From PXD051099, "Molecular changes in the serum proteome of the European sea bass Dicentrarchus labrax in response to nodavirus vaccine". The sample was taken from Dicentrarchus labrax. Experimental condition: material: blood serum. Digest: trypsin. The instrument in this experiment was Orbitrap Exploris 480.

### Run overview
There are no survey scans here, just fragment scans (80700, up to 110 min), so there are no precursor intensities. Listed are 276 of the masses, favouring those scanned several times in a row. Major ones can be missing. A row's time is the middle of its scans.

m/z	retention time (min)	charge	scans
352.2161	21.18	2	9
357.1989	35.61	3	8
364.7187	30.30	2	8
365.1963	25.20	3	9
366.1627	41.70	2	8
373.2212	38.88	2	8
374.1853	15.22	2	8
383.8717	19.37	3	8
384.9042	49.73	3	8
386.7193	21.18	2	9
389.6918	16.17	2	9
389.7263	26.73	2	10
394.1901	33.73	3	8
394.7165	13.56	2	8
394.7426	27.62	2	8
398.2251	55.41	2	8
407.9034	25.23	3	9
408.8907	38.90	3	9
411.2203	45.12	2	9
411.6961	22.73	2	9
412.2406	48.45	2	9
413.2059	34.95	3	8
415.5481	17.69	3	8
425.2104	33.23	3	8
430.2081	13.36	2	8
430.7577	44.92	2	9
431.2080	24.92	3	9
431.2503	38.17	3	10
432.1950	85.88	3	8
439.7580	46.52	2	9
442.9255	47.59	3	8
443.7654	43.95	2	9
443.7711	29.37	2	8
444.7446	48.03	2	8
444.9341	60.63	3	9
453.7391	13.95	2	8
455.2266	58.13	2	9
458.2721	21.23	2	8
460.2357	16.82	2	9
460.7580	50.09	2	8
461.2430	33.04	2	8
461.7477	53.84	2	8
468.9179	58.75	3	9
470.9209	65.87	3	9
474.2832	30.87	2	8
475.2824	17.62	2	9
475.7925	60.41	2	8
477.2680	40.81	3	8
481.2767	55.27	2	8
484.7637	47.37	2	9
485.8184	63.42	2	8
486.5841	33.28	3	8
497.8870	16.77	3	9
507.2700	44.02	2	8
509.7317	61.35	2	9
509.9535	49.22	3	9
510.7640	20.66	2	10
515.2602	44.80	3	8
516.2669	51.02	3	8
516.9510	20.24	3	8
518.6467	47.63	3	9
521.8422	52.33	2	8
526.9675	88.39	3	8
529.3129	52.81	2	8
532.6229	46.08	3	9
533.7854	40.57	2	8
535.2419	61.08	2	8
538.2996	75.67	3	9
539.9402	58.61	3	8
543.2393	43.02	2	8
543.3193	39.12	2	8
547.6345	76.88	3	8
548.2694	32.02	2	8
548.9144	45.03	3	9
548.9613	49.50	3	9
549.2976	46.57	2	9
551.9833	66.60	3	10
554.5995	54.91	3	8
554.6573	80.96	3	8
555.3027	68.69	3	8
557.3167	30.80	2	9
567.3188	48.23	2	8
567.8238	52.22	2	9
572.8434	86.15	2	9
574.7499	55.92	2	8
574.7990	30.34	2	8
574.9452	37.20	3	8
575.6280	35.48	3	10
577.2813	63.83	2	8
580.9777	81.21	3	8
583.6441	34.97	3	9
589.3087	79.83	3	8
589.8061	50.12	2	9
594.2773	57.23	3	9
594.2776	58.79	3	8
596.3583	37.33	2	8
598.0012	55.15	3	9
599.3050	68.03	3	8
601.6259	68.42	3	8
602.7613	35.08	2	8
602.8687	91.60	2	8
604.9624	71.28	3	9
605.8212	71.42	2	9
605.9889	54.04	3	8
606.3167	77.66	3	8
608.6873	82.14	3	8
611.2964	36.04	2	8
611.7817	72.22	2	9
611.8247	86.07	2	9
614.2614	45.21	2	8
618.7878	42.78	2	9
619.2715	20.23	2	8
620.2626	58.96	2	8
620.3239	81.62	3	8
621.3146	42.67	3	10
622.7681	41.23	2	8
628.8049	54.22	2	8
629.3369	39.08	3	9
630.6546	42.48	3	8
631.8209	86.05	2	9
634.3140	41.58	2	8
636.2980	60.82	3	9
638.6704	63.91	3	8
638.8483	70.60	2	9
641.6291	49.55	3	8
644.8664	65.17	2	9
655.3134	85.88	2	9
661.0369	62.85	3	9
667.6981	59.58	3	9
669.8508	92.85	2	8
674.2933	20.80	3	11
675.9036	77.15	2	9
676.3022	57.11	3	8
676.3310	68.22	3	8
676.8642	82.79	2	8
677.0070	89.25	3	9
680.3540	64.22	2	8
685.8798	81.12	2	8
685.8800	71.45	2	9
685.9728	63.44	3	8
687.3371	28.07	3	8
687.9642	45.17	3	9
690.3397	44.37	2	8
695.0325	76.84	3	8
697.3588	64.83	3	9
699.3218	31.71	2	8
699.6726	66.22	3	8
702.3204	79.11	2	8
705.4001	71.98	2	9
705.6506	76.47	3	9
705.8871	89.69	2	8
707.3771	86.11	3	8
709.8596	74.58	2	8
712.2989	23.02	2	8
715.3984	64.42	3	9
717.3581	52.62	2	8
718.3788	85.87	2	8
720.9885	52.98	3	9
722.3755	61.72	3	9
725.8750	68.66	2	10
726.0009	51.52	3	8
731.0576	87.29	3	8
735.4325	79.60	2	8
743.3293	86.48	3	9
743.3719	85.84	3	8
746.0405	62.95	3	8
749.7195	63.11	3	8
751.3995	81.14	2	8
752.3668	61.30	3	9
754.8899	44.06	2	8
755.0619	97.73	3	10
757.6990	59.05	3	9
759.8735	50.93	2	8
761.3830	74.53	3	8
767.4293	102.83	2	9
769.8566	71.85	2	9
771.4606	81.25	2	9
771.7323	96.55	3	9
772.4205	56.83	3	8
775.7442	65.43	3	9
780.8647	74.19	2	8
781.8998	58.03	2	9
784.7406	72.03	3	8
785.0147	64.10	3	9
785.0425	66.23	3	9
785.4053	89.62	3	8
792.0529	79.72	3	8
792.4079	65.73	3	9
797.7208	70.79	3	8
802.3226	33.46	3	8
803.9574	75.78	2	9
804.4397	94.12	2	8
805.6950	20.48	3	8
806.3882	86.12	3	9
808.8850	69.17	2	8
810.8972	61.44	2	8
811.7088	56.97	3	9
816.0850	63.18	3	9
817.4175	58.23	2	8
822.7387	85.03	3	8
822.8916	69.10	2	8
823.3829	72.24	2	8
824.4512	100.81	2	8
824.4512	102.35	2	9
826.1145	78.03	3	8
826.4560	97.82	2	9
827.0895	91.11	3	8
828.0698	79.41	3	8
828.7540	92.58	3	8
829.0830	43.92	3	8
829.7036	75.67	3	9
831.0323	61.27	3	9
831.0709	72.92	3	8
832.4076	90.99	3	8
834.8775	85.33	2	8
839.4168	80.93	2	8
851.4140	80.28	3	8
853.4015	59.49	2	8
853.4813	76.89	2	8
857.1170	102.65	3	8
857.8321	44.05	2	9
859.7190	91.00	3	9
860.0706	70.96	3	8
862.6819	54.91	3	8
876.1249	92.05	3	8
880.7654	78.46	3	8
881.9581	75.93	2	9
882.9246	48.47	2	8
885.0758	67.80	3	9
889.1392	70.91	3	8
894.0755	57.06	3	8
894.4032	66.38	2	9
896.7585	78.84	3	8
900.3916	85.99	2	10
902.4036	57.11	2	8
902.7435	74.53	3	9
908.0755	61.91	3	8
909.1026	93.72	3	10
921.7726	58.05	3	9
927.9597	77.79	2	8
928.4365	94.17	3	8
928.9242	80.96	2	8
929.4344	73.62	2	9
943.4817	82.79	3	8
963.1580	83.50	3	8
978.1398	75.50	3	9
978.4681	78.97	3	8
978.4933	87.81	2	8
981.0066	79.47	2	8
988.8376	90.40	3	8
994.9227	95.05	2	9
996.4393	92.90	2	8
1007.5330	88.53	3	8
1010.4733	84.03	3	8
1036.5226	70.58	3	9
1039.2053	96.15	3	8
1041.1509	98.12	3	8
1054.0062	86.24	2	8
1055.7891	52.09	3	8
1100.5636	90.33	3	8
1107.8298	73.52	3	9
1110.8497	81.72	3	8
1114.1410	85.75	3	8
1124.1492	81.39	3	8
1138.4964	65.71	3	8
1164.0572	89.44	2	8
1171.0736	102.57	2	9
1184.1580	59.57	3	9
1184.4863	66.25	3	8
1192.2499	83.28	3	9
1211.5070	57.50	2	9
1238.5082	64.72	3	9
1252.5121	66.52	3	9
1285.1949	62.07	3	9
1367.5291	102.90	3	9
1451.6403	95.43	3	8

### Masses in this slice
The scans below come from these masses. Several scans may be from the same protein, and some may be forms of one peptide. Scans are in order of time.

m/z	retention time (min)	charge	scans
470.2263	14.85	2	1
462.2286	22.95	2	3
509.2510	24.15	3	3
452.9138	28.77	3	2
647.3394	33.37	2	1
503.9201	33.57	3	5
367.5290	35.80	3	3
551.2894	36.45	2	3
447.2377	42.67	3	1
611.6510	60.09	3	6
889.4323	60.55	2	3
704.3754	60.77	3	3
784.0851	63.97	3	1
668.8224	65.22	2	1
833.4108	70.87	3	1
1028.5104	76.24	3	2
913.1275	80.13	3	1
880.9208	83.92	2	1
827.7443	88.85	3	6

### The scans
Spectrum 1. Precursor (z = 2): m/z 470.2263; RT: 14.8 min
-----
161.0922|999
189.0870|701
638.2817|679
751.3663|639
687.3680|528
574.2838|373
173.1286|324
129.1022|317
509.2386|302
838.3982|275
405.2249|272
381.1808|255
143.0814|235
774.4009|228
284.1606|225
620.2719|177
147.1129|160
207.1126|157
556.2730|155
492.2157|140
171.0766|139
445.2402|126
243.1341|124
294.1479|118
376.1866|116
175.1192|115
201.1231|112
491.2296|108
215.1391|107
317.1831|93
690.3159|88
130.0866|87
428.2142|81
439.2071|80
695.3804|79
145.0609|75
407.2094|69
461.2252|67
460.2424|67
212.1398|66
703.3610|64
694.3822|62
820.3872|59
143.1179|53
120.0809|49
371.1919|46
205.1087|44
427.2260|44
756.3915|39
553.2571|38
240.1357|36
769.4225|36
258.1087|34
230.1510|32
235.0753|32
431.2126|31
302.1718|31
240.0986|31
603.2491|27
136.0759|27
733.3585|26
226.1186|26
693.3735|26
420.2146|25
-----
Peptide call: TSLEQSM[Oxidation]K (99%)
From: Apolipoprotein A-IV (A0A8C4DD04)
Fragment ions: y(1)-18 at 129.1022, y(1)-17 at 130.0866, y(1) at 147.1129, a(2) at 161.0922, b(2)-18 at 171.0766, internal-SL-28 at 173.1286, b(2) at 189.0870, internal-SL at 201.1231, internal-LE-28 at 215.1391, y(2)-64 at 230.1510, internal-SM[Oxidation] at 235.0753, internal-EQ-18 at 240.0986, internal-LE at 243.1341, internal-EQ at 258.1087, b(3)-18 at 284.1606, y(2) at 294.1479, b(3) at 302.1718, y(3)-64 at 317.1831, internal-LEQ at 371.1919, y(6)(2+) at 376.1866, y(3) at 381.1808, b(4) at 431.2126, y(4)-64 at 445.2402, prec-18(2+) at 461.2252, y(4)-18 at 491.2296, y(4)-17 at 492.2157, y(4) at 509.2386, y(5)-64 at 574.2838, y(5)-18 at 620.2719, y(5) at 638.2817, y(6)-64 at 687.3680, y(6)-18 at 733.3585, y(6) at 751.3663, y(7)-64 at 774.4009, y(7)-18 at 820.3872, y(7) at 838.3982

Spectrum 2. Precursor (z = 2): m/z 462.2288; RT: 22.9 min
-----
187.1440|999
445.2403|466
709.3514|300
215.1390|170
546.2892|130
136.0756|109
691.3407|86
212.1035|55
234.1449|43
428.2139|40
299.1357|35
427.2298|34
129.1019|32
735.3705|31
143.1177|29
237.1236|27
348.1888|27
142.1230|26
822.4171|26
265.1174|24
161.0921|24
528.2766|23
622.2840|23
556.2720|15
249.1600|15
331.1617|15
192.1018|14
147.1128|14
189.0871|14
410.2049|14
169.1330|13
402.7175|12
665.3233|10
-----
Relative to scan 1, this peptide measures about 16.00 Da lighter. Recurring here: scan 1's b(2) and y(1). Shifted by that mass: that scan's y(5) to 622.2840, y(6) to 735.3705.
Peptide call: TSLEQSMK (90%)
From: Apolipoprotein A-IV (A0A8C4DD04)
Fragment ions: y(1)-18 at 129.1019, y(1) at 147.1128, a(2) at 161.0921, b(2) at 189.0871, y(5) at 622.2840, y(6) at 735.3705
Probably co-isolated: TLYTPNSK, charge 2, m/z 462.25; its peaks: b(2) at 215.1390, y(2) at 234.1449, y(3) at 348.1888, y(4) at 445.2403, y(5) at 546.2892, y(6) at 709.3514

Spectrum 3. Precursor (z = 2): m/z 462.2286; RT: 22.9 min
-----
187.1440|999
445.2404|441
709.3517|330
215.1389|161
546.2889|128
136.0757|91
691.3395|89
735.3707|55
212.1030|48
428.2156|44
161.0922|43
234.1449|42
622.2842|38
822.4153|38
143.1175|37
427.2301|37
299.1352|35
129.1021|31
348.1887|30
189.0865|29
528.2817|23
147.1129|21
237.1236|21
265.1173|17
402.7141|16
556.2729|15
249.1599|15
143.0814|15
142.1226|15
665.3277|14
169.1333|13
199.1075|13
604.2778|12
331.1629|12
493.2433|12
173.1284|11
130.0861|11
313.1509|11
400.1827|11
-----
Same precursor as scan 2 and at about the same time. The peaks in common include scan 2's b(2), y(1), y(5) and y(6).
Peptide call: TSLEQSMK (90%)
From: Apolipoprotein A-IV (A0A8C4DD04)
Fragment ions: y(1)-18 at 129.1021, y(1)-17 at 130.0861, y(1) at 147.1129, a(2) at 161.0922, b(2) at 189.0865, y(4) at 493.2433, y(5)-18 at 604.2778, y(5) at 622.2842, y(6) at 735.3707
Probably co-isolated: TLYTPNSK, charge 2, m/z 462.25; its peaks: b(2) at 215.1389, y(2) at 234.1449, y(3) at 348.1887, y(4) at 445.2404, y(5) at 546.2889, y(6) at 709.3517

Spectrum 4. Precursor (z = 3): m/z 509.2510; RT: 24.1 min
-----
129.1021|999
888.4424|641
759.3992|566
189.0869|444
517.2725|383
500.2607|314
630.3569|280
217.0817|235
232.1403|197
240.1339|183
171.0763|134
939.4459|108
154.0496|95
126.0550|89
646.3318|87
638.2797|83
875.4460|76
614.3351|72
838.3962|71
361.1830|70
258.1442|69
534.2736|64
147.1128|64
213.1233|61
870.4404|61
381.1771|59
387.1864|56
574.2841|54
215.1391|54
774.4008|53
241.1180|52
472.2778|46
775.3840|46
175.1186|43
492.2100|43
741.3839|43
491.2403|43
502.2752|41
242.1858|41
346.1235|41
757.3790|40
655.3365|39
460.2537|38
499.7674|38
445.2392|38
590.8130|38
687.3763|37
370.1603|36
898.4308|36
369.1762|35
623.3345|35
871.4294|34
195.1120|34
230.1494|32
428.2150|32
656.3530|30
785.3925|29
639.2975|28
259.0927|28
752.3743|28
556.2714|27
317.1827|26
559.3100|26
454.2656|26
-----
Relative to scan 1, the neutral mass is about 586.29 Da heavier. Recurring here: scan 1's y(1), y(3), y(5) and y(7). Moved by the same mass: scan 1's b(2) to 775.3840 (b(7) here).
Peptide call: SEELKTSLEQSM[Oxidation]K (99%)
From: Apolipoprotein A-IV (A0A8C4DD04)
Fragment ions: y(1)-18 at 129.1021, y(1) at 147.1128, a(2) at 189.0869, b(2) at 217.0817, y(2)-64 at 230.1494, y(3)-64 at 317.1827, b(3) at 346.1235, y(3) at 381.1771, y(4)-64 at 445.2392, internal-ELKT at 472.2778, y(4)-17 at 492.2100, y(9)-64(2+) at 502.2752, y(9)(2+) at 534.2736, y(5)-64 at 574.2841, y(10)(2+) at 590.8130, y(11)-64(2+) at 623.3345, y(5) at 638.2797, y(11)-18(2+) at 646.3318, y(11)(2+) at 655.3365, b(7)-18 at 757.3790, y(7)-64 at 774.4008, b(7) at 775.3840, y(7) at 838.3962, y(8)-64 at 875.4460, y(8) at 939.4459

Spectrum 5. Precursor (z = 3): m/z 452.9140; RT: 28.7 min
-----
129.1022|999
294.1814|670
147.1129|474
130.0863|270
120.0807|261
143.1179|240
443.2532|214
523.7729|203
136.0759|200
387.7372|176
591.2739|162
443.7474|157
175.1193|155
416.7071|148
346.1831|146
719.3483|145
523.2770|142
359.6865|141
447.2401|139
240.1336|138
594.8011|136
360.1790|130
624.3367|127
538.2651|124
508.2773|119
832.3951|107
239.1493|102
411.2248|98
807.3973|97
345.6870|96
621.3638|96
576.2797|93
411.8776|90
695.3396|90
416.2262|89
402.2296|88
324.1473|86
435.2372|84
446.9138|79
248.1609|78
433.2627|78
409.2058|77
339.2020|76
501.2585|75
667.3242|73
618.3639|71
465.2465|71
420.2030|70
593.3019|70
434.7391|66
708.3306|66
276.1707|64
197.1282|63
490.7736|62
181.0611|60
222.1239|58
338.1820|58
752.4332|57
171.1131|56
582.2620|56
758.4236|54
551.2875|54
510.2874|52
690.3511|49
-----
Peptide call: QKVDQHLVDFK (99%)
From: Apolipoprotein A-IV (A0A8C4DD04)
Fragment ions: b(2)-18(2+) at 120.0807, y(1)-18 at 129.1022, y(1)-17 at 130.0863, y(1) at 147.1129, b(2)-18 at 239.1493, b(2)-17 at 240.1336, y(2)-18 at 276.1707, y(2) at 294.1814, b(3)-17 at 339.2020, b(6)-18(2+) at 359.6865, b(6)-17(2+) at 360.1790, y(3) at 409.2058, b(7)-18(2+) at 416.2262, y(7)-18(2+) at 434.7391, y(7)-17(2+) at 435.2372, y(7)(2+) at 443.7474, prec-18(3+) at 446.9138, prec-17(3+) at 447.2401, internal-HLVD at 465.2465, y(8)(2+) at 501.2585, y(4) at 508.2773, b(9)-18(2+) at 523.2770, b(9)-17(2+) at 523.7729, y(5) at 621.3638, b(6)-17 at 719.3483, y(6) at 758.4236

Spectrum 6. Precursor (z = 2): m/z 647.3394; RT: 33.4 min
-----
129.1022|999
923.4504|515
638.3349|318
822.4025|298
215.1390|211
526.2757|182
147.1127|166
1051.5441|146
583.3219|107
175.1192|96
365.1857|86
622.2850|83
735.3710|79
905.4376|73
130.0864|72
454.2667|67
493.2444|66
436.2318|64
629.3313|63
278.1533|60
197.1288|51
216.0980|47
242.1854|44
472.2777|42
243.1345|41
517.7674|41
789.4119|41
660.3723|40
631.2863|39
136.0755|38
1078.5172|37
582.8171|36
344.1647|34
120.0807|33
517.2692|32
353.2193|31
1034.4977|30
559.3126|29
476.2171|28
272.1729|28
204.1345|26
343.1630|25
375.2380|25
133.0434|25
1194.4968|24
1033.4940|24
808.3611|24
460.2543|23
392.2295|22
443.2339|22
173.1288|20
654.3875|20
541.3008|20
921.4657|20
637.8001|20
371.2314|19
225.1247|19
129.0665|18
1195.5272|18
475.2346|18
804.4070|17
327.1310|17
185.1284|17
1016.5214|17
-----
Compared with scan 2, this peptide measures about 370.22 Da heavier. Recurring here: that scan's y(1), y(5) and y(6). Shifted by that mass: scan 2's b(2) to 559.3126 (b(5) here).
Peptide call: ELKTSLEQSMK (99%)
From: Apolipoprotein A-IV (A0A8C4DD04)
Fragment ions: y(1)-18 at 129.1022, y(1)-17 at 130.0864, y(1) at 147.1127, a(2) at 215.1390, internal-QS at 216.0980, b(2)-18 at 225.1247, internal-LK at 242.1854, b(2) at 243.1345, y(2) at 278.1533, b(3)-18 at 353.2193, y(3) at 365.1857, b(3) at 371.2314, b(4)-18 at 454.2667, b(4) at 472.2777, y(4)-18 at 475.2346, y(4)-17 at 476.2171, y(4) at 493.2444, y(9)-18(2+) at 517.2692, y(9)-17(2+) at 517.7674, y(9)(2+) at 526.2757, b(5)-18 at 541.3008, b(5) at 559.3126, y(10)(2+) at 582.8171, y(5) at 622.2850, prec-18(2+) at 638.3349, b(6)-18 at 654.3875, y(6) at 735.3710, y(7) at 822.4025, y(8)-18 at 905.4376, y(8) at 923.4504, b(9) at 1016.5214, y(9) at 1051.5441

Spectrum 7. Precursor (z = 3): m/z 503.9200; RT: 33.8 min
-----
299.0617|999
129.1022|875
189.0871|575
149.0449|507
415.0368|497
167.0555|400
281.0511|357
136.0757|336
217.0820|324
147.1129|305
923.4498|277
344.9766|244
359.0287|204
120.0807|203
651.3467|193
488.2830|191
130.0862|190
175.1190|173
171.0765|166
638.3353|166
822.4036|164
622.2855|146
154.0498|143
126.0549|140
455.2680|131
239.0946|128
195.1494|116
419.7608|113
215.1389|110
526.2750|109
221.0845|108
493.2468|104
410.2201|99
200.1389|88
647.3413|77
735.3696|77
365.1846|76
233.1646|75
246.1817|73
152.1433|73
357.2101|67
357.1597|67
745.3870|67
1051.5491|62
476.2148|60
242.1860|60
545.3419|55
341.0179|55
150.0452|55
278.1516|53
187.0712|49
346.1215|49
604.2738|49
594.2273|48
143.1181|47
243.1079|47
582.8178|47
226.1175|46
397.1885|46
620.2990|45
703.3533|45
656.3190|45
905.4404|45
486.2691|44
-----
Against scan 4, this peptide measures about 15.99 Da lighter. Recurring here: that scan's b(2), b(3) and y(1). Shifted by that mass, divided by the ion's charge: that scan's y(3) to 365.1846, y(5) to 622.2855, y(7) to 822.4036, y(8) to 923.4498, y(9)(2+) to 526.2750.
Peptide call: SEELKTSLEQSMK (99%)
From: Apolipoprotein A-IV (A0A8C4DD04)
Fragment ions: y(1)-18 at 129.1022, y(1)-17 at 130.0862, y(1) at 147.1129, a(2) at 189.0871, b(2) at 217.0820, y(2) at 278.1516, b(3) at 346.1215, y(3) at 365.1846, y(4)-17 at 476.2148, y(4) at 493.2468, y(9)(2+) at 526.2750, y(10)(2+) at 582.8178, y(5)-18 at 604.2738, y(5) at 622.2855, y(11)-18(2+) at 638.3353, y(11)(2+) at 647.3413, y(12)-17(2+) at 703.3533, y(6) at 735.3696, y(7) at 822.4036, y(8)-18 at 905.4404, y(8) at 923.4498, y(9) at 1051.5491

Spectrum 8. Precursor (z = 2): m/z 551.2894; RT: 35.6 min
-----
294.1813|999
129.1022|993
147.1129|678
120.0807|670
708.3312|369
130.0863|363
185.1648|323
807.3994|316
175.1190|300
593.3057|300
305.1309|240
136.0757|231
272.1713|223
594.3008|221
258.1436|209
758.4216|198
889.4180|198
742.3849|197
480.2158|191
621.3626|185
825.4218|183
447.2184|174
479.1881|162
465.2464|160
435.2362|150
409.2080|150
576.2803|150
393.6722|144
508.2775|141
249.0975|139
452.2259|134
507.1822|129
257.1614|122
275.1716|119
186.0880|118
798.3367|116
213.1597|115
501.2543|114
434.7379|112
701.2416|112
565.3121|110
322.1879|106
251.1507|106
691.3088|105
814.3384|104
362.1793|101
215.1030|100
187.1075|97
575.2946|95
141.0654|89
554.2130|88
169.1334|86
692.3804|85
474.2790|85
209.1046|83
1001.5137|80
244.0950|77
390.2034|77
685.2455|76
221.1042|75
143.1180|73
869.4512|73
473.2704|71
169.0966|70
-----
Peptide call: VDQHLVDFK isolated at M+1 (99%)
From: Apolipoprotein A-IV (A0A8C4DD04)
Fragment ions: immonium F at 120.0807, y(1)-18 at 129.1022, y(1)-17 at 130.0863, y(1) at 147.1129, internal-LV-28 at 185.1648, a(2) at 187.1075, internal-LV at 213.1597, b(2) at 215.1030, internal-DQ at 244.0950, internal-HL at 251.1507, y(2) at 294.1813, y(3) at 409.2080, y(7)-18(2+) at 434.7379, y(7)-18(2+) 13C at 435.2362, a(4) at 452.2259, internal-HLVD at 465.2464, b(4) at 480.2158, y(8)(2+) at 501.2543, y(4) at 508.2775, a(5) at 565.3121, b(5)-18 at 575.2946, b(5)-17 at 576.2803, b(5) at 593.3057, y(5) at 621.3626, b(6) at 692.3804, y(6) at 758.4216, b(7) at 807.3994, y(7)-17 at 869.4512, y(8) at 1001.5137

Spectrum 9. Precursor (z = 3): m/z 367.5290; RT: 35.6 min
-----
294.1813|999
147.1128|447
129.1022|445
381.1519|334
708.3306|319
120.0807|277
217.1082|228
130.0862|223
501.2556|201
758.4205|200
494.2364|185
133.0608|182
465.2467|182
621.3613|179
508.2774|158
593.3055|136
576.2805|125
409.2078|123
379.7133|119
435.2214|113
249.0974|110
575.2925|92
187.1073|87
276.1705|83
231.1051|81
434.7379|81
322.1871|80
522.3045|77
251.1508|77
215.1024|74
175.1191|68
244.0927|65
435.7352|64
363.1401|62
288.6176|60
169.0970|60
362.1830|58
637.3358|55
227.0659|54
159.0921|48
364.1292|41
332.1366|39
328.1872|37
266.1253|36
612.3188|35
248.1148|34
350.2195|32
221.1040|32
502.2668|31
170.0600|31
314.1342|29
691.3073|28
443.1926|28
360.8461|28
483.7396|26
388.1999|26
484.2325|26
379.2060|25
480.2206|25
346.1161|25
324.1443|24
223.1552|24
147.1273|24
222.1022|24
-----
Relative to scan 5, the neutral mass is about 256.16 Da lighter. Shared peaks include that scan's y(1), y(2), y(3), y(4), y(5), y(6) and y(8)(2+).
Peptide call: VDQHLVDFK (99%)
From: Apolipoprotein A-IV (A0A8C4DD04)
Fragment ions: immonium F at 120.0807, y(1)-18 at 129.1022, y(1)-17 at 130.0862, y(1) at 147.1128, a(2) at 187.1073, b(2) at 215.1024, internal-HL-28 at 223.1552, internal-DQ at 244.0927, internal-HL at 251.1508, internal-QH at 266.1253, y(2)-18 at 276.1705, y(2) at 294.1813, internal-LVD at 328.1872, internal-HLV at 350.2195, internal-QHL at 379.2060, y(6)(2+) at 379.7133, internal-DQH at 381.1519, y(3) at 409.2078, y(7)-18(2+) at 434.7379, internal-HLVD at 465.2467, b(4) at 480.2206, internal-DQHL at 494.2364, y(8)(2+) at 501.2556, y(4) at 508.2774, b(5)-18 at 575.2925, b(5)-17 at 576.2805, b(5) at 593.3055, y(5) at 621.3613, y(6) at 758.4205

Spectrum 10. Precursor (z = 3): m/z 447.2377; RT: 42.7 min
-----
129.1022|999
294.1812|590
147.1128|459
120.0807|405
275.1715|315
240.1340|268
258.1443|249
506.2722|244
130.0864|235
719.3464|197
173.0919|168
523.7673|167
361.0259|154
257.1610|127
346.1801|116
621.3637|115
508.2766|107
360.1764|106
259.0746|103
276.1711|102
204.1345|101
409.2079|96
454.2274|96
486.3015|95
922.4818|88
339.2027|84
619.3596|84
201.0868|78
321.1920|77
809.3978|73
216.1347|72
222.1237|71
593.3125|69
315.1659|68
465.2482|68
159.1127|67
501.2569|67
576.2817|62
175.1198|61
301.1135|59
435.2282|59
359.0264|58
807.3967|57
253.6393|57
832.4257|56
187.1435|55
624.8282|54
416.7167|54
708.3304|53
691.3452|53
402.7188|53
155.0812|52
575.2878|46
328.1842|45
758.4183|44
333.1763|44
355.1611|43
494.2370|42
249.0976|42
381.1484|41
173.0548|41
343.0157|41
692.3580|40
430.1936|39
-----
Relative to scan 5, the neutral mass is about 17.03 Da lighter. Shared peaks include that scan's y(1), y(2), y(3), y(4), y(5), y(6) and y(8)(2+).
Peptide call: [Gln->pyro-Glu]-QKVDQHLVDFK (99%)
From: Apolipoprotein A-IV (A0A8C4DD04)
Fragment ions: immonium F at 120.0807, y(1)-18 at 129.1022, y(1)-17 at 130.0864, y(1) at 147.1128, b(2)-18 at 222.1237, b(2) at 240.1340, y(2)-18 at 276.1711, y(2) at 294.1812, b(3)-18 at 321.1920, internal-LVD at 328.1842, b(3) at 339.2027, b(6)(2+) at 360.1764, internal-DQH at 381.1484, y(3) at 409.2079, b(7)(2+) at 416.7167, y(7)-17(2+) at 435.2282, b(4) at 454.2274, internal-HLVD at 465.2482, internal-DQHL at 494.2370, y(8)(2+) at 501.2569, y(4) at 508.2766, b(9)(2+) at 523.7673, y(5) at 621.3637, b(6) at 719.3464, y(6) at 758.4183, b(7) at 832.4257

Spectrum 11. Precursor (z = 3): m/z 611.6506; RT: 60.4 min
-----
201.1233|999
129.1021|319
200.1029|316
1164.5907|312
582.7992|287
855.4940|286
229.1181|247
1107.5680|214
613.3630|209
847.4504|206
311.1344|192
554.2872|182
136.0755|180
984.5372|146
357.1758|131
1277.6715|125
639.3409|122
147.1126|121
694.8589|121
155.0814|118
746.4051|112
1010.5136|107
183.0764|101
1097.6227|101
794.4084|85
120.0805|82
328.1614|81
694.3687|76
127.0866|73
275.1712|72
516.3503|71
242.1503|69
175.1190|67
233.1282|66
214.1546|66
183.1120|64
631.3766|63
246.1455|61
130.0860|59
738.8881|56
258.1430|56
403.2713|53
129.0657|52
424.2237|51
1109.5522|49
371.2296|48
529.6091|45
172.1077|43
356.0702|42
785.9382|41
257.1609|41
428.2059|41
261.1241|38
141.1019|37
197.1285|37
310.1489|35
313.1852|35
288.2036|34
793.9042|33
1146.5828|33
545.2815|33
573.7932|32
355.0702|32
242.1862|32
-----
Peptide call: DLQAQLGPYTDDLKQK (99%)
From: Apolipoprotein A-IV (A0A8C4DD04)
Fragment ions: internal-GP-28 at 127.0866, y(1)-18 at 129.1021, y(1)-17 at 130.0860, immonium Y at 136.0755, y(1) at 147.1126, internal-GP at 155.0814, internal-QA-28 at 172.1077, internal-QA at 200.1029, a(2) at 201.1233, internal-LQ-28 at 214.1546, b(2) at 229.1181, internal-PY-28 at 233.1282, internal-LQ at 242.1503, internal-LK at 242.1862, y(2)-18 at 257.1609, y(2)-17 at 258.1430, internal-PY at 261.1241, y(2) at 275.1712, internal-LQA at 313.1852, internal-QAQ at 328.1614, b(3) at 357.1758, y(4) at 516.3503, y(9)-18(2+) at 545.2815, y(9)(2+) at 554.2872, y(10)-18(2+) at 573.7932, y(10)(2+) at 582.7992, y(5)-18 at 613.3630, y(5) at 631.3766, y(11)(2+) at 639.3409, y(12)-18(2+) at 694.3687, y(12)-17(2+) at 694.8589, y(13)(2+) at 738.8881, y(6) at 746.4051, y(14)-18(2+) at 793.9042, y(14)-17(2+) at 794.4084, y(7) at 847.4504, y(8) at 1010.5136, y(9) at 1107.5680, y(10)-18 at 1146.5828, y(10) at 1164.5907, y(11) at 1277.6715

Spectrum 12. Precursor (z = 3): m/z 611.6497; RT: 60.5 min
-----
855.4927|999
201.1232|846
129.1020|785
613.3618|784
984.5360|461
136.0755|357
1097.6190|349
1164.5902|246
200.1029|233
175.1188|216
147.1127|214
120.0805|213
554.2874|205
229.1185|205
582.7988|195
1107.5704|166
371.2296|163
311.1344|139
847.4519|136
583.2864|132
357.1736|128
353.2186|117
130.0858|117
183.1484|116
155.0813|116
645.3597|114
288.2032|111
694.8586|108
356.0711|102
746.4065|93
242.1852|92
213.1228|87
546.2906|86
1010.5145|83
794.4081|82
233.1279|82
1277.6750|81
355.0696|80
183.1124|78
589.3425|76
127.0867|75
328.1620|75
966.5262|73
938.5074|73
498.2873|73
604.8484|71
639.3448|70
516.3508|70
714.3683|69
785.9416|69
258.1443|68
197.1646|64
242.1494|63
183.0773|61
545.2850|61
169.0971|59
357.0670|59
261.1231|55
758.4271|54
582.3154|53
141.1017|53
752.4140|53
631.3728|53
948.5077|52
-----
Same precursor as scan 11 and at about the same time. Shared peaks include scan 11's y(7), y(8), y(9), y(9)(2+), y(10), y(10)(2+), y(11) and y(11)(2+).
Peptide call: DLQAQLGPYTDDLKQK (99%)
From: Apolipoprotein A-IV (A0A8C4DD04)
Fragment ions: internal-GP-28 at 127.0867, y(1)-18 at 129.1020, y(1)-17 at 130.0858, immonium Y at 136.0755, y(1) at 147.1127, internal-GP at 155.0813, internal-QA at 200.1029, a(2) at 201.1232, b(2) at 229.1185, internal-PY-28 at 233.1279, internal-LQ at 242.1494, internal-LK at 242.1852, y(2)-17 at 258.1443, internal-PY at 261.1231, internal-QAQ at 328.1620, b(3) at 357.1736, y(4) at 516.3508, y(9)-18(2+) at 545.2850, y(9)(2+) at 554.2874, y(10)(2+) at 582.7988, y(5)-18 at 613.3618, y(5) at 631.3728, y(11)(2+) at 639.3448, y(12)-17(2+) at 694.8586, y(6) at 746.4065, y(14)-17(2+) at 794.4081, y(7) at 847.4519, y(8) at 1010.5145, y(9) at 1107.5704, y(10) at 1164.5902, y(11) at 1277.6750

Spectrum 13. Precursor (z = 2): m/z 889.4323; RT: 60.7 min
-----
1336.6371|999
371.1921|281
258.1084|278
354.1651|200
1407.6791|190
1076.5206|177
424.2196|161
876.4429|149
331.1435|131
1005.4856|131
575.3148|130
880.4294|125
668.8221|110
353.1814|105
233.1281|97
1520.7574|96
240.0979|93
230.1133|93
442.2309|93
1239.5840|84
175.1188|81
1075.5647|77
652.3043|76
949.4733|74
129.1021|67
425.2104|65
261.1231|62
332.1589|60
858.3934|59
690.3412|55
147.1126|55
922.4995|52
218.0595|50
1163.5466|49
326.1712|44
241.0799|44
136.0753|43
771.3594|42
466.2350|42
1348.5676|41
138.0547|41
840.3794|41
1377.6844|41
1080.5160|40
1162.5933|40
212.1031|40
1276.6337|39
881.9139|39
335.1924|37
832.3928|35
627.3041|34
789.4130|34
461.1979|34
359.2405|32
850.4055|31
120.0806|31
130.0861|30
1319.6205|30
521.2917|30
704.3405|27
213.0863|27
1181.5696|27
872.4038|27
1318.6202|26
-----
Peptide call: QELAPYAESVDSEALR (99%)
From: Apolipoprotein A-IV (A0A8C4DD04)
Fragment ions: immonium Y at 136.0753, y(1) at 175.1188, a(2) at 230.1133, internal-PY-28 at 233.1281, b(2)-18 at 240.0979, b(2)-17 at 241.0799, b(2) at 258.1084, internal-PY at 261.1231, internal-APY at 332.1589, b(3)-18 at 353.1814, b(3)-17 at 354.1651, y(3) at 359.2405, b(3) at 371.1921, b(4)-18 at 424.2196, b(4) at 442.2309, y(5) at 575.3148, y(12)(2+) at 668.8221, y(6) at 690.3412, y(13)(2+) at 704.3405, y(7) at 789.4130, y(8) at 876.4429, prec-18(2+) at 880.4294, y(9) at 1005.4856, y(10) at 1076.5206, y(11) at 1239.5840, y(12)-18 at 1318.6202, y(12)-17 at 1319.6205, y(12) at 1336.6371, y(13) at 1407.6791, y(14) at 1520.7574

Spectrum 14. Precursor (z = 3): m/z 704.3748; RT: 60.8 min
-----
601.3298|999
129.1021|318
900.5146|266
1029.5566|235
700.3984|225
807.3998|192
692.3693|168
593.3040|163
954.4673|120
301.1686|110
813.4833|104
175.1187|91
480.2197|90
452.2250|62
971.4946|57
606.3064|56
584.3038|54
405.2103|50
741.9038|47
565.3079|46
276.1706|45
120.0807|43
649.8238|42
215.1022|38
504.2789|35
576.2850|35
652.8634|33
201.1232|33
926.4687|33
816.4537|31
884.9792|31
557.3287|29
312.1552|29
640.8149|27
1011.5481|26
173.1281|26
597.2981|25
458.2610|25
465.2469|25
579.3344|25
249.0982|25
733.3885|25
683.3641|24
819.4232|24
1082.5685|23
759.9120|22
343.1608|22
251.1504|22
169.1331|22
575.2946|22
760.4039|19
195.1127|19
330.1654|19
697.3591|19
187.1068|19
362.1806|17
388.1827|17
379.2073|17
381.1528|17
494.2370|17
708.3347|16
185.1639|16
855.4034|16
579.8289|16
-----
Relative to scan 9, this peptide measures about 1010.54 Da heavier. Recurring here: scan 9's b(2), b(4) and b(5). Shifted by that mass, divided by the ion's charge: that scan's y(6)(2+) to 884.9792 (y(15)(2+) here).
Peptide call: VDQHLVDFKESLVPVTER (99%)
From: Apolipoprotein A-IV (A0A8C4DD04)
Fragment ions: immonium F at 120.0807, internal-SL-28 at 173.1281, y(1) at 175.1187, a(2) at 187.1068, internal-SL at 201.1232, b(2) at 215.1022, internal-HL at 251.1504, internal-FK at 276.1706, y(5)(2+) at 301.1686, internal-ESL-18 at 312.1552, internal-ESL at 330.1654, b(3) at 343.1608, internal-QHL at 379.2073, internal-DQH at 381.1528, y(3)-17 at 388.1827, y(3) at 405.2103, a(4) at 452.2250, internal-KESL at 458.2610, internal-HLVD at 465.2469, b(4) at 480.2197, internal-DQHL at 494.2370, y(4) at 504.2789, a(5) at 565.3079, b(5)-18 at 575.2946, y(10)(2+) at 579.3344, y(5)-17 at 584.3038, b(5) at 593.3040, b(10)-18(2+) at 597.2981, y(5) at 601.3298, b(10)(2+) at 606.3064, b(11)-18(2+) at 640.8149, b(11)(2+) at 649.8238, y(11)(2+) at 652.8634, b(6) at 692.3693, b(12)-18(2+) at 697.3591, y(6) at 700.3984, y(13)(2+) at 759.9120, b(7) at 807.3998, y(7) at 813.4833, y(14)(2+) at 816.4537, y(15)(2+) at 884.9792, y(8) at 900.5146, a(8) at 926.4687, b(8) at 954.4673, y(9)-18 at 1011.5481, y(9) at 1029.5566, b(9) at 1082.5685

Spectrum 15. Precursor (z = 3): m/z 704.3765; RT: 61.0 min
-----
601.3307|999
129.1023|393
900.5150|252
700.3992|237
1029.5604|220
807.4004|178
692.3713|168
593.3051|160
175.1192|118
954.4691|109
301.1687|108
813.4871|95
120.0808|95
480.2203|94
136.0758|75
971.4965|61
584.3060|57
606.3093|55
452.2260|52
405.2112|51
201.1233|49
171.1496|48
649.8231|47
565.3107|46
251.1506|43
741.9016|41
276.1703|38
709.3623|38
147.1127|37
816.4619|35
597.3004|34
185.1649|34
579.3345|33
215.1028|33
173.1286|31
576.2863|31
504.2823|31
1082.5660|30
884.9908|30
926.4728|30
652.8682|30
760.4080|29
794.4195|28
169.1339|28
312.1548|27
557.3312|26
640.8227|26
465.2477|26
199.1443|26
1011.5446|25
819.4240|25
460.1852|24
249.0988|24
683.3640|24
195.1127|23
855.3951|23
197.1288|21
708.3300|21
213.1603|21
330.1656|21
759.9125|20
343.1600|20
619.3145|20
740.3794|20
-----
Same precursor as scan 14 and at about the same time. Recurring here: that scan's y(7), y(8), y(9), y(10)(2+), y(11)(2+), y(13)(2+), y(14)(2+) and y(15)(2+).
Peptide call: VDQHLVDFKESLVPVTER (99%)
From: Apolipoprotein A-IV (A0A8C4DD04)
Fragment ions: immonium F at 120.0808, internal-VP-28 at 169.1339, internal-SL-28 at 173.1286, y(1) at 175.1192, internal-LV-28 at 185.1649, internal-VP at 197.1288, internal-SL at 201.1233, internal-LV at 213.1603, b(2) at 215.1028, internal-HL at 251.1506, internal-FK at 276.1703, y(5)(2+) at 301.1687, internal-ESL-18 at 312.1548, internal-ESL at 330.1656, b(3) at 343.1600, y(3) at 405.2112, a(4) at 452.2260, internal-HLVD at 465.2477, b(4) at 480.2203, y(4) at 504.2823, a(5) at 565.3107, y(10)(2+) at 579.3345, y(5)-17 at 584.3060, b(5) at 593.3051, b(10)-18(2+) at 597.3004, y(5) at 601.3307, b(10)(2+) at 606.3093, b(11)-18(2+) at 640.8227, b(11)(2+) at 649.8231, y(11)(2+) at 652.8682, b(6) at 692.3713, y(6) at 700.3992, y(13)(2+) at 759.9125, y(13)(2+) 13C at 760.4080, b(7) at 807.4004, y(7) at 813.4871, y(14)(2+) at 816.4619, y(15)(2+) at 884.9908, y(8) at 900.5150, a(8) at 926.4728, b(8) at 954.4691, y(9)-18 at 1011.5446, y(9) at 1029.5604, b(9) at 1082.5660

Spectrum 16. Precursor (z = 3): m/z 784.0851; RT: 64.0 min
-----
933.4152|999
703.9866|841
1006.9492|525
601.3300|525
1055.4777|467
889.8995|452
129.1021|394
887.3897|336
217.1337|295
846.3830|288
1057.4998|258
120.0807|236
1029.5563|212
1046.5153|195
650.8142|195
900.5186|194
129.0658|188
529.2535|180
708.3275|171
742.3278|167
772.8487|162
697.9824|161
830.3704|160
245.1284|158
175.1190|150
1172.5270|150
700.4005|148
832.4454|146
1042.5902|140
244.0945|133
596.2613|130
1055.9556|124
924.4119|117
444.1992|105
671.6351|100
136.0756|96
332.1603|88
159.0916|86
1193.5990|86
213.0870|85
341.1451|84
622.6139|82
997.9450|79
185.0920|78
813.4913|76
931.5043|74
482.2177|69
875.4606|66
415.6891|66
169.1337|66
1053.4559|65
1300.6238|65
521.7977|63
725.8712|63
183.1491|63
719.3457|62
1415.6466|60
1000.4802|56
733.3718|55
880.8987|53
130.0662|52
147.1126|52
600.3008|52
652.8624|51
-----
Relative to scan 15, this peptide measures about 239.13 Da heavier. Recurring here: that scan's y(1), y(5), y(6), y(7), y(8), y(9) and y(11)(2+). Shifted by that mass: that scan's b(4) to 719.3457 (b(6) here), b(5) to 832.4454 (b(7) here), b(6) to 931.5043 (b(8) here), b(7) to 1046.5153 (b(9) here), b(8) to 1193.5990 (b(10) here).
Peptide call: [Gln->pyro-Glu]-QKVDQHLVDFKESLVPVTER (99%)
From: Apolipoprotein A-IV (A0A8C4DD04)
Fragment ions: immonium F at 120.0807, y(1) at 175.1190, y(5) at 601.3300, y(11)(2+) at 652.8624, y(6) at 700.4005, b(6) at 719.3457, b(12)(2+) at 725.8712, y(7) at 813.4913, b(7) at 832.4454, b(15)(2+) at 875.4606, y(8) at 900.5186, b(8) at 931.5043, y(9) at 1029.5563, b(9) at 1046.5153, b(10) at 1193.5990
Probably co-isolated: GADPFSSFEDKDGLGPHNFC[Carbamidomethyl]R, charge 3, m/z 785.01; its peaks: b(2) at 129.0658, b(3) at 244.0945, b(4) at 341.1451, y(3) at 482.2177, y(4) at 596.2613, y(6) at 830.3704, y(7) at 887.3897, y(8) at 1000.4802, y(9) at 1057.4998, y(10) at 1172.5270, y(11) at 1300.6238, y(12) at 1415.6466

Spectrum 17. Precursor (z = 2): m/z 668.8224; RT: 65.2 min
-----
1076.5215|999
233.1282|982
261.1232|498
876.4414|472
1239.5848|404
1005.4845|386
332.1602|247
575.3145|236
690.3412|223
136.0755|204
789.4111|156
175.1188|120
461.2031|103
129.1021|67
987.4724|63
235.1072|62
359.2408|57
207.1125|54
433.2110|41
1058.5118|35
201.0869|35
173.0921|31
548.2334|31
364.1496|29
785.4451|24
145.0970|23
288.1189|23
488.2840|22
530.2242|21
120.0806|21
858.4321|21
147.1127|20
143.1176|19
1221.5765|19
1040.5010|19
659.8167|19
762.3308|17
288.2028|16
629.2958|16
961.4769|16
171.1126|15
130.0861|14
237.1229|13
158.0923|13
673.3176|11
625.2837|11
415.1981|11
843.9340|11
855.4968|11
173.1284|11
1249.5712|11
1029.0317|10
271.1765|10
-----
Compared with scan 13, the neutral mass is about 441.22 Da lighter. Recurring here: that scan's y(3), y(5), y(6), y(7), y(8), y(9), y(10) and y(11).
Peptide call: PYAESVDSEALR (99%)
From: Apolipoprotein A-IV (A0A8C4DD04)
Fragment ions: immonium Y at 136.0755, y(1)-17 at 158.0923, internal-AE-28 at 173.0921, y(1) at 175.1188, internal-AE at 201.0869, internal-YA-28 at 207.1125, a(2) at 233.1282, internal-YA at 235.1072, b(2) at 261.1232, y(2)-17 at 271.1765, internal-AES at 288.1189, y(2) at 288.2028, b(3) at 332.1602, y(3) at 359.2408, internal-YAE at 364.1496, a(4) at 433.2110, b(4) at 461.2031, y(4) at 488.2840, b(5)-18 at 530.2242, b(5) at 548.2334, y(5) at 575.3145, b(6)-18 at 629.2958, prec-18(2+) at 659.8167, y(6)-17 at 673.3176, y(6) at 690.3412, b(7) at 762.3308, y(7) at 789.4111, y(8)-18 at 858.4321, y(8) at 876.4414, y(9)-18 at 987.4724, y(9) at 1005.4845, y(10)-18 at 1058.5118, y(10) at 1076.5215, y(11)-18 at 1221.5765, y(11) at 1239.5848

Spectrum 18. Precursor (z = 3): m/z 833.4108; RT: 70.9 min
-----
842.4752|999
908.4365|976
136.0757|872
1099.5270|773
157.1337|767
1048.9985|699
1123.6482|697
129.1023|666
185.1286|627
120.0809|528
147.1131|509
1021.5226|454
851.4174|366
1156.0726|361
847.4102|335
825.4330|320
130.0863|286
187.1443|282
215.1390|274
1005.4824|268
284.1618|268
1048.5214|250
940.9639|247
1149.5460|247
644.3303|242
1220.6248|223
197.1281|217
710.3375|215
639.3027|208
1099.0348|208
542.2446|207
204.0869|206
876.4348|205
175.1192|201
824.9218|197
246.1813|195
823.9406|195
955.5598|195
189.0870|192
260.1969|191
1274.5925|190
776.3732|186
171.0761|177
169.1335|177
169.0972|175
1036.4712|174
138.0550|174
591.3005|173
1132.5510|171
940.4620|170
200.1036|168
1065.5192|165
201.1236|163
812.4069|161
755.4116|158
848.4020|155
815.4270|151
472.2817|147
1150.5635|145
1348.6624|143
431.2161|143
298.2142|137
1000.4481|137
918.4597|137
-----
Peptide call: TSLEQSM[Oxidation]KDLQAQLGPYTDDLK isolated at M+1 (99%)
From: Apolipoprotein A-IV (A0A8C4DD04)
Fragment ions: y(1)-18 at 129.1023, y(1)-17 at 130.0863, immonium Y at 136.0757, y(1) at 147.1131, b(2)-18 at 171.0761, b(2) at 189.0870, y(2) at 260.1969, b(3)-18 at 284.1618, b(4) at 431.2161, b(5)-17 at 542.2446, y(5) at 591.3005, b(11)(2+) at 639.3027, y(7) at 851.4174, y(8) at 908.4365, y(9) at 1021.5226, b(9) at 1036.4712, y(10)-17 at 1132.5510, b(10) at 1149.5460, y(11) at 1220.6248, b(12) at 1348.6624

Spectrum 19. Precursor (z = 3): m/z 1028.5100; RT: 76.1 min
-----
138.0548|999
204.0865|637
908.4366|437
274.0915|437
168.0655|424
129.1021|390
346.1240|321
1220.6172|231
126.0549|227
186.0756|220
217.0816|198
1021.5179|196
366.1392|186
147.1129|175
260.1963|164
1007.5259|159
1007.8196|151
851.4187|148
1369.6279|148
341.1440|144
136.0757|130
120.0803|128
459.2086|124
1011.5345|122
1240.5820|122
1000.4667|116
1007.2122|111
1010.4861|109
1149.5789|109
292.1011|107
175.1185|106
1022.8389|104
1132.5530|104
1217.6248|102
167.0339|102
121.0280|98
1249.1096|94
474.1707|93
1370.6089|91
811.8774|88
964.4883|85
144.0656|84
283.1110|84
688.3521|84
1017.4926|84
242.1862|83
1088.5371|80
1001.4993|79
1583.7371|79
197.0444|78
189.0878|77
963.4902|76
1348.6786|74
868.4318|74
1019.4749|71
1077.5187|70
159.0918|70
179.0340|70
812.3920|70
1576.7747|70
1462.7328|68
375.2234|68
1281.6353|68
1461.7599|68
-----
Relative to scan 4, this peptide measures about 1557.78 Da heavier. The peaks in common include scan 4's b(2), b(3) and y(1).
Peptide call: SEELKTSLEQSM[Oxidation]KDLQAQLGPYTDDLK (99%)
From: Apolipoprotein A-IV (A0A8C4DD04)
Fragment ions: y(1)-18 at 129.1021, immonium Y at 136.0757, y(1) at 147.1129, a(2) at 189.0878, b(2) at 217.0816, y(2)-18 at 242.1862, y(2) at 260.1963, b(3) at 346.1240, y(3) at 375.2234, b(4) at 459.2086, b(6) at 688.3521, b(14)(2+) at 811.8774, y(7) at 851.4187, b(15)(2+) at 868.4318, y(8) at 908.4366, y(9) at 1021.5179, prec-17(3+) at 1022.8389, b(19)(2+) at 1088.5371, y(10)-17 at 1132.5530, y(10) at 1149.5789, y(11) at 1220.6172, y(22)(2+) at 1249.1096, y(12) at 1348.6786, y(13) at 1461.7599, y(14) at 1576.7747

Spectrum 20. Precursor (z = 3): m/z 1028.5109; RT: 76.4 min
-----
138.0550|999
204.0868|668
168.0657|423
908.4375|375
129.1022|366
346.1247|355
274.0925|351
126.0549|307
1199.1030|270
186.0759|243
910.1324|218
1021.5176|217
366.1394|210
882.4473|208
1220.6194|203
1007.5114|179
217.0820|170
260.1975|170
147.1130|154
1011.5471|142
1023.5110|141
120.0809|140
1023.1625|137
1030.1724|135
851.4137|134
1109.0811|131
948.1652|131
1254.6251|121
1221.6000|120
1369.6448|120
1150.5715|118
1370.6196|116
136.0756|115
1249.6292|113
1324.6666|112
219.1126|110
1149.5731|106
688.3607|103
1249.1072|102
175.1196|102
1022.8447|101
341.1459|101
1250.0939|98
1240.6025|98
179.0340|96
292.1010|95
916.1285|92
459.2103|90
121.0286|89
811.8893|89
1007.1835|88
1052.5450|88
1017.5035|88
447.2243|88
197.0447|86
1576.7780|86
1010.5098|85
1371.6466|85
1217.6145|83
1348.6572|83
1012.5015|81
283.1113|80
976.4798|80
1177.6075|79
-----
Same precursor as scan 19 and at about the same time. The peaks in common include that scan's y(7), y(8), y(9), y(10), y(11), y(12), y(14) and y(22)(2+).
Peptide call: SEELKTSLEQSM[Oxidation]KDLQAQLGPYTDDLK (99%)
From: Apolipoprotein A-IV (A0A8C4DD04)
Fragment ions: y(1)-18 at 129.1022, immonium Y at 136.0756, y(1) at 147.1130, b(2) at 217.0820, y(2) at 260.1975, b(3) at 346.1247, b(4) at 459.2103, b(6) at 688.3607, b(14)(2+) at 811.8893, y(7) at 851.4137, y(8) at 908.4375, b(9) at 1017.5035, y(9) at 1021.5176, prec-17(3+) at 1022.8447, y(10) at 1149.5731, y(10) 13C at 1150.5715, y(11) at 1220.6194, y(22)-17(2+) at 1240.6025, y(22)(2+) at 1249.1072, y(12) at 1348.6572, y(14) at 1576.7780

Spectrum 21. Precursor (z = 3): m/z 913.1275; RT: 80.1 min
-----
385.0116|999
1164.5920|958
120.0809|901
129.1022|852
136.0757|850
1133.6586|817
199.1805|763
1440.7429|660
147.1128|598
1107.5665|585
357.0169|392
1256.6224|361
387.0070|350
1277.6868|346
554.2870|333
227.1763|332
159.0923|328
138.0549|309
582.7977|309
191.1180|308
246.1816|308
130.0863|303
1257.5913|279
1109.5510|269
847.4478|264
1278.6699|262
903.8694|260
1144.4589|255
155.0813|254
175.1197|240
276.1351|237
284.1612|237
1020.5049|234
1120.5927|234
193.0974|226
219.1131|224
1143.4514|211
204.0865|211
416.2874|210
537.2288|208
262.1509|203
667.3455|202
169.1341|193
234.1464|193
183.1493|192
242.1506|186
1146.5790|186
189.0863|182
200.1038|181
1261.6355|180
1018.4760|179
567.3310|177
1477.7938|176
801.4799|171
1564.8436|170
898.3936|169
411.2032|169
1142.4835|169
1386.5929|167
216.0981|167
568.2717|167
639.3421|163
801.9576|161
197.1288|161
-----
Relative to scan 11, this peptide measures about 904.43 Da heavier. Recurring here: that scan's y(1), y(7), y(9), y(9)(2+), y(10), y(10)(2+), y(11) and y(11)(2+).
Peptide call: TSLEQSMKDLQAQLGPYTDDLKQK (90%)
From: Apolipoprotein A-IV (A0A8C4DD04)
Fragment ions: y(1)-18 at 129.1022, y(1)-17 at 130.0863, immonium Y at 136.0757, y(1) at 147.1128, b(2) at 189.0863, b(3)-18 at 284.1612, y(9)(2+) at 554.2870, y(10)(2+) at 582.7977, y(11)(2+) at 639.3421, y(7) at 847.4478, y(9) at 1107.5665, y(10)-18 at 1146.5790, y(10) at 1164.5920, y(11) at 1277.6868

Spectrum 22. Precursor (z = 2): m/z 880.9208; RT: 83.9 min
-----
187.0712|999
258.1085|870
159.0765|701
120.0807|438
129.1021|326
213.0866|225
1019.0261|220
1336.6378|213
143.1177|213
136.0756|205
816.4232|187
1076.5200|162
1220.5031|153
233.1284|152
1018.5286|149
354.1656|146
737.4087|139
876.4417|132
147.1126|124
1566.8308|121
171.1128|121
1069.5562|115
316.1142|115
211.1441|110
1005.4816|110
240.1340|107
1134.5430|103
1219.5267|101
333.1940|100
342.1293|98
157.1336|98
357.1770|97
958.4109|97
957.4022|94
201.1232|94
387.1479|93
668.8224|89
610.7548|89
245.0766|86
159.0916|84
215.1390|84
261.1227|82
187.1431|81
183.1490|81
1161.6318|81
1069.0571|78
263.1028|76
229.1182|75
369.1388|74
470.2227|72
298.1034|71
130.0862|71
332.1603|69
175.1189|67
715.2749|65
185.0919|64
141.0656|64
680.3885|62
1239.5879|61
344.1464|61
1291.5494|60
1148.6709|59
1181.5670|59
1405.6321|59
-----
Against scan 13, this peptide measures about 17.02 Da lighter. The peaks in common include that scan's y(1), y(8), y(9), y(10), y(11), y(12) and y(12)(2+). Shifted by that mass: that scan's b(3) to 354.1656.
Peptide call: [Gln->pyro-Glu]-QELAPYAESVDSEALR (90%)
From: Apolipoprotein A-IV (A0A8C4DD04)
Fragment ions: immonium Y at 136.0756, y(1) at 175.1189, a(2) at 213.0866, b(3) at 354.1656, y(12)(2+) at 668.8224, y(8) at 876.4417, y(9) at 1005.4816, y(10) at 1076.5200, y(11) at 1239.5879, y(12) at 1336.6378

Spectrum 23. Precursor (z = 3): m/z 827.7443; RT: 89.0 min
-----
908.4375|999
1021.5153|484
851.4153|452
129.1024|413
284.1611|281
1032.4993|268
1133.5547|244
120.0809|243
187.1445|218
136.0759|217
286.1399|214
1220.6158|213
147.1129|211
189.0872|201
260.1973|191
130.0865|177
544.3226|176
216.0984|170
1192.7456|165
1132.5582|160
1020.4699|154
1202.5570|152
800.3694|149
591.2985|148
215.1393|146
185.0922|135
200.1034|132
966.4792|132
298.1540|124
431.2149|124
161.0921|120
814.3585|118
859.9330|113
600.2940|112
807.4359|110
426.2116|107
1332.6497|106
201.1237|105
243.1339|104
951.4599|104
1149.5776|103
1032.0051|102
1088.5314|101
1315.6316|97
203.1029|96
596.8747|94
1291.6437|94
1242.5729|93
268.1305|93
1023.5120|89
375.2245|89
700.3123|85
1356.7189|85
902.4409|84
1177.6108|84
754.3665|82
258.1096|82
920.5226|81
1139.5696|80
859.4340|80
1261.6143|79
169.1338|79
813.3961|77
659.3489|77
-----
Compared with scan 21, this peptide measures about 256.15 Da lighter. The peaks in common include scan 21's b(2) and y(1). Moved by the same mass, divided by the ion's charge: that scan's y(7) to 591.2985 (y(5) here), y(9) to 851.4153 (y(7) here), y(9)(2+) to 426.2116 (y(7)(2+) here), y(10) to 908.4375 (y(8) here), y(11) to 1021.5153 (y(9) here).
Peptide call: TSLEQSMKDLQAQLGPYTDDLK (99%)
From: Apolipoprotein A-IV (A0A8C4DD04)
Fragment ions: y(1)-18 at 129.1024, y(1)-17 at 130.0865, immonium Y at 136.0759, y(1) at 147.1129, a(2) at 161.0921, b(2) at 189.0872, internal-QA at 200.1034, internal-SL at 201.1237, internal-LE-28 at 215.1393, internal-QS at 216.0984, internal-LE at 243.1339, internal-EQ at 258.1096, y(2) at 260.1973, b(3)-18 at 284.1611, y(3) at 375.2245, y(7)(2+) at 426.2116, b(4) at 431.2149, y(5) at 591.2985, y(6) at 754.3665, y(7) at 851.4153, y(8) at 908.4375, b(9) at 1020.4699, y(9) at 1021.5153, y(10)-17 at 1132.5582, b(10) at 1133.5547, y(10) at 1149.5776, y(11) at 1220.6158, b(11) at 1261.6143, b(12)-17 at 1315.6316, b(12) at 1332.6497

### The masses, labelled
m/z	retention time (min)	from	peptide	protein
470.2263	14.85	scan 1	TSLEQSM[Oxidation]K	Apolipoprotein A-IV (A0A8C4DD04)
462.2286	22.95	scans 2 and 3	TSLEQSMK	Apolipoprotein A-IV (A0A8C4DD04)
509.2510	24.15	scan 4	SEELKTSLEQSM[Oxidation]K	Apolipoprotein A-IV (A0A8C4DD04)
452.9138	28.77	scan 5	QKVDQHLVDFK	Apolipoprotein A-IV (A0A8C4DD04)
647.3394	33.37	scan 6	ELKTSLEQSMK	Apolipoprotein A-IV (A0A8C4DD04)
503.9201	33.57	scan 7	SEELKTSLEQSMK	Apolipoprotein A-IV (A0A8C4DD04)
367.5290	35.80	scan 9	VDQHLVDFK	Apolipoprotein A-IV (A0A8C4DD04)
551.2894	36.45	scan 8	VDQHLVDFK isolated at M+1	Apolipoprotein A-IV (A0A8C4DD04)
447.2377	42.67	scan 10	[Gln->pyro-Glu]-QKVDQHLVDFK	Apolipoprotein A-IV (A0A8C4DD04)
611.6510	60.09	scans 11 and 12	DLQAQLGPYTDDLKQK	Apolipoprotein A-IV (A0A8C4DD04)
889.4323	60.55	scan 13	QELAPYAESVDSEALR	Apolipoprotein A-IV (A0A8C4DD04)
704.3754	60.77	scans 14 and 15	VDQHLVDFKESLVPVTER	Apolipoprotein A-IV (A0A8C4DD04)
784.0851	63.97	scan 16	[Gln->pyro-Glu]-QKVDQHLVDFKESLVPVTER	Apolipoprotein A-IV (A0A8C4DD04)
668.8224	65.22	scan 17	PYAESVDSEALR	Apolipoprotein A-IV (A0A8C4DD04)
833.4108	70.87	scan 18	TSLEQSM[Oxidation]KDLQAQLGPYTDDLK isolated at M+1	Apolipoprotein A-IV (A0A8C4DD04)
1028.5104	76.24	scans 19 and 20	SEELKTSLEQSM[Oxidation]KDLQAQLGPYTDDLK	Apolipoprotein A-IV (A0A8C4DD04)
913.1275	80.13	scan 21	TSLEQSMKDLQAQLGPYTDDLKQK	Apolipoprotein A-IV (A0A8C4DD04)
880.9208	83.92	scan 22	[Gln->pyro-Glu]-QELAPYAESVDSEALR	Apolipoprotein A-IV (A0A8C4DD04)
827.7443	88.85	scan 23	TSLEQSMKDLQAQLGPYTDDLK	Apolipoprotein A-IV (A0A8C4DD04)

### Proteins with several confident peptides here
- Scans 1, 2, 3, 4, 5, 6, 7, 8, 9, 10, 11, 12, 13, 14, 15, 16, 17, 18, 19, 20, 21, 22 and 23: 13 peptides of Apolipoprotein A-IV (A0A8C4DD04). These scans cover residues 169-184 and 191-237 of its 286 residues.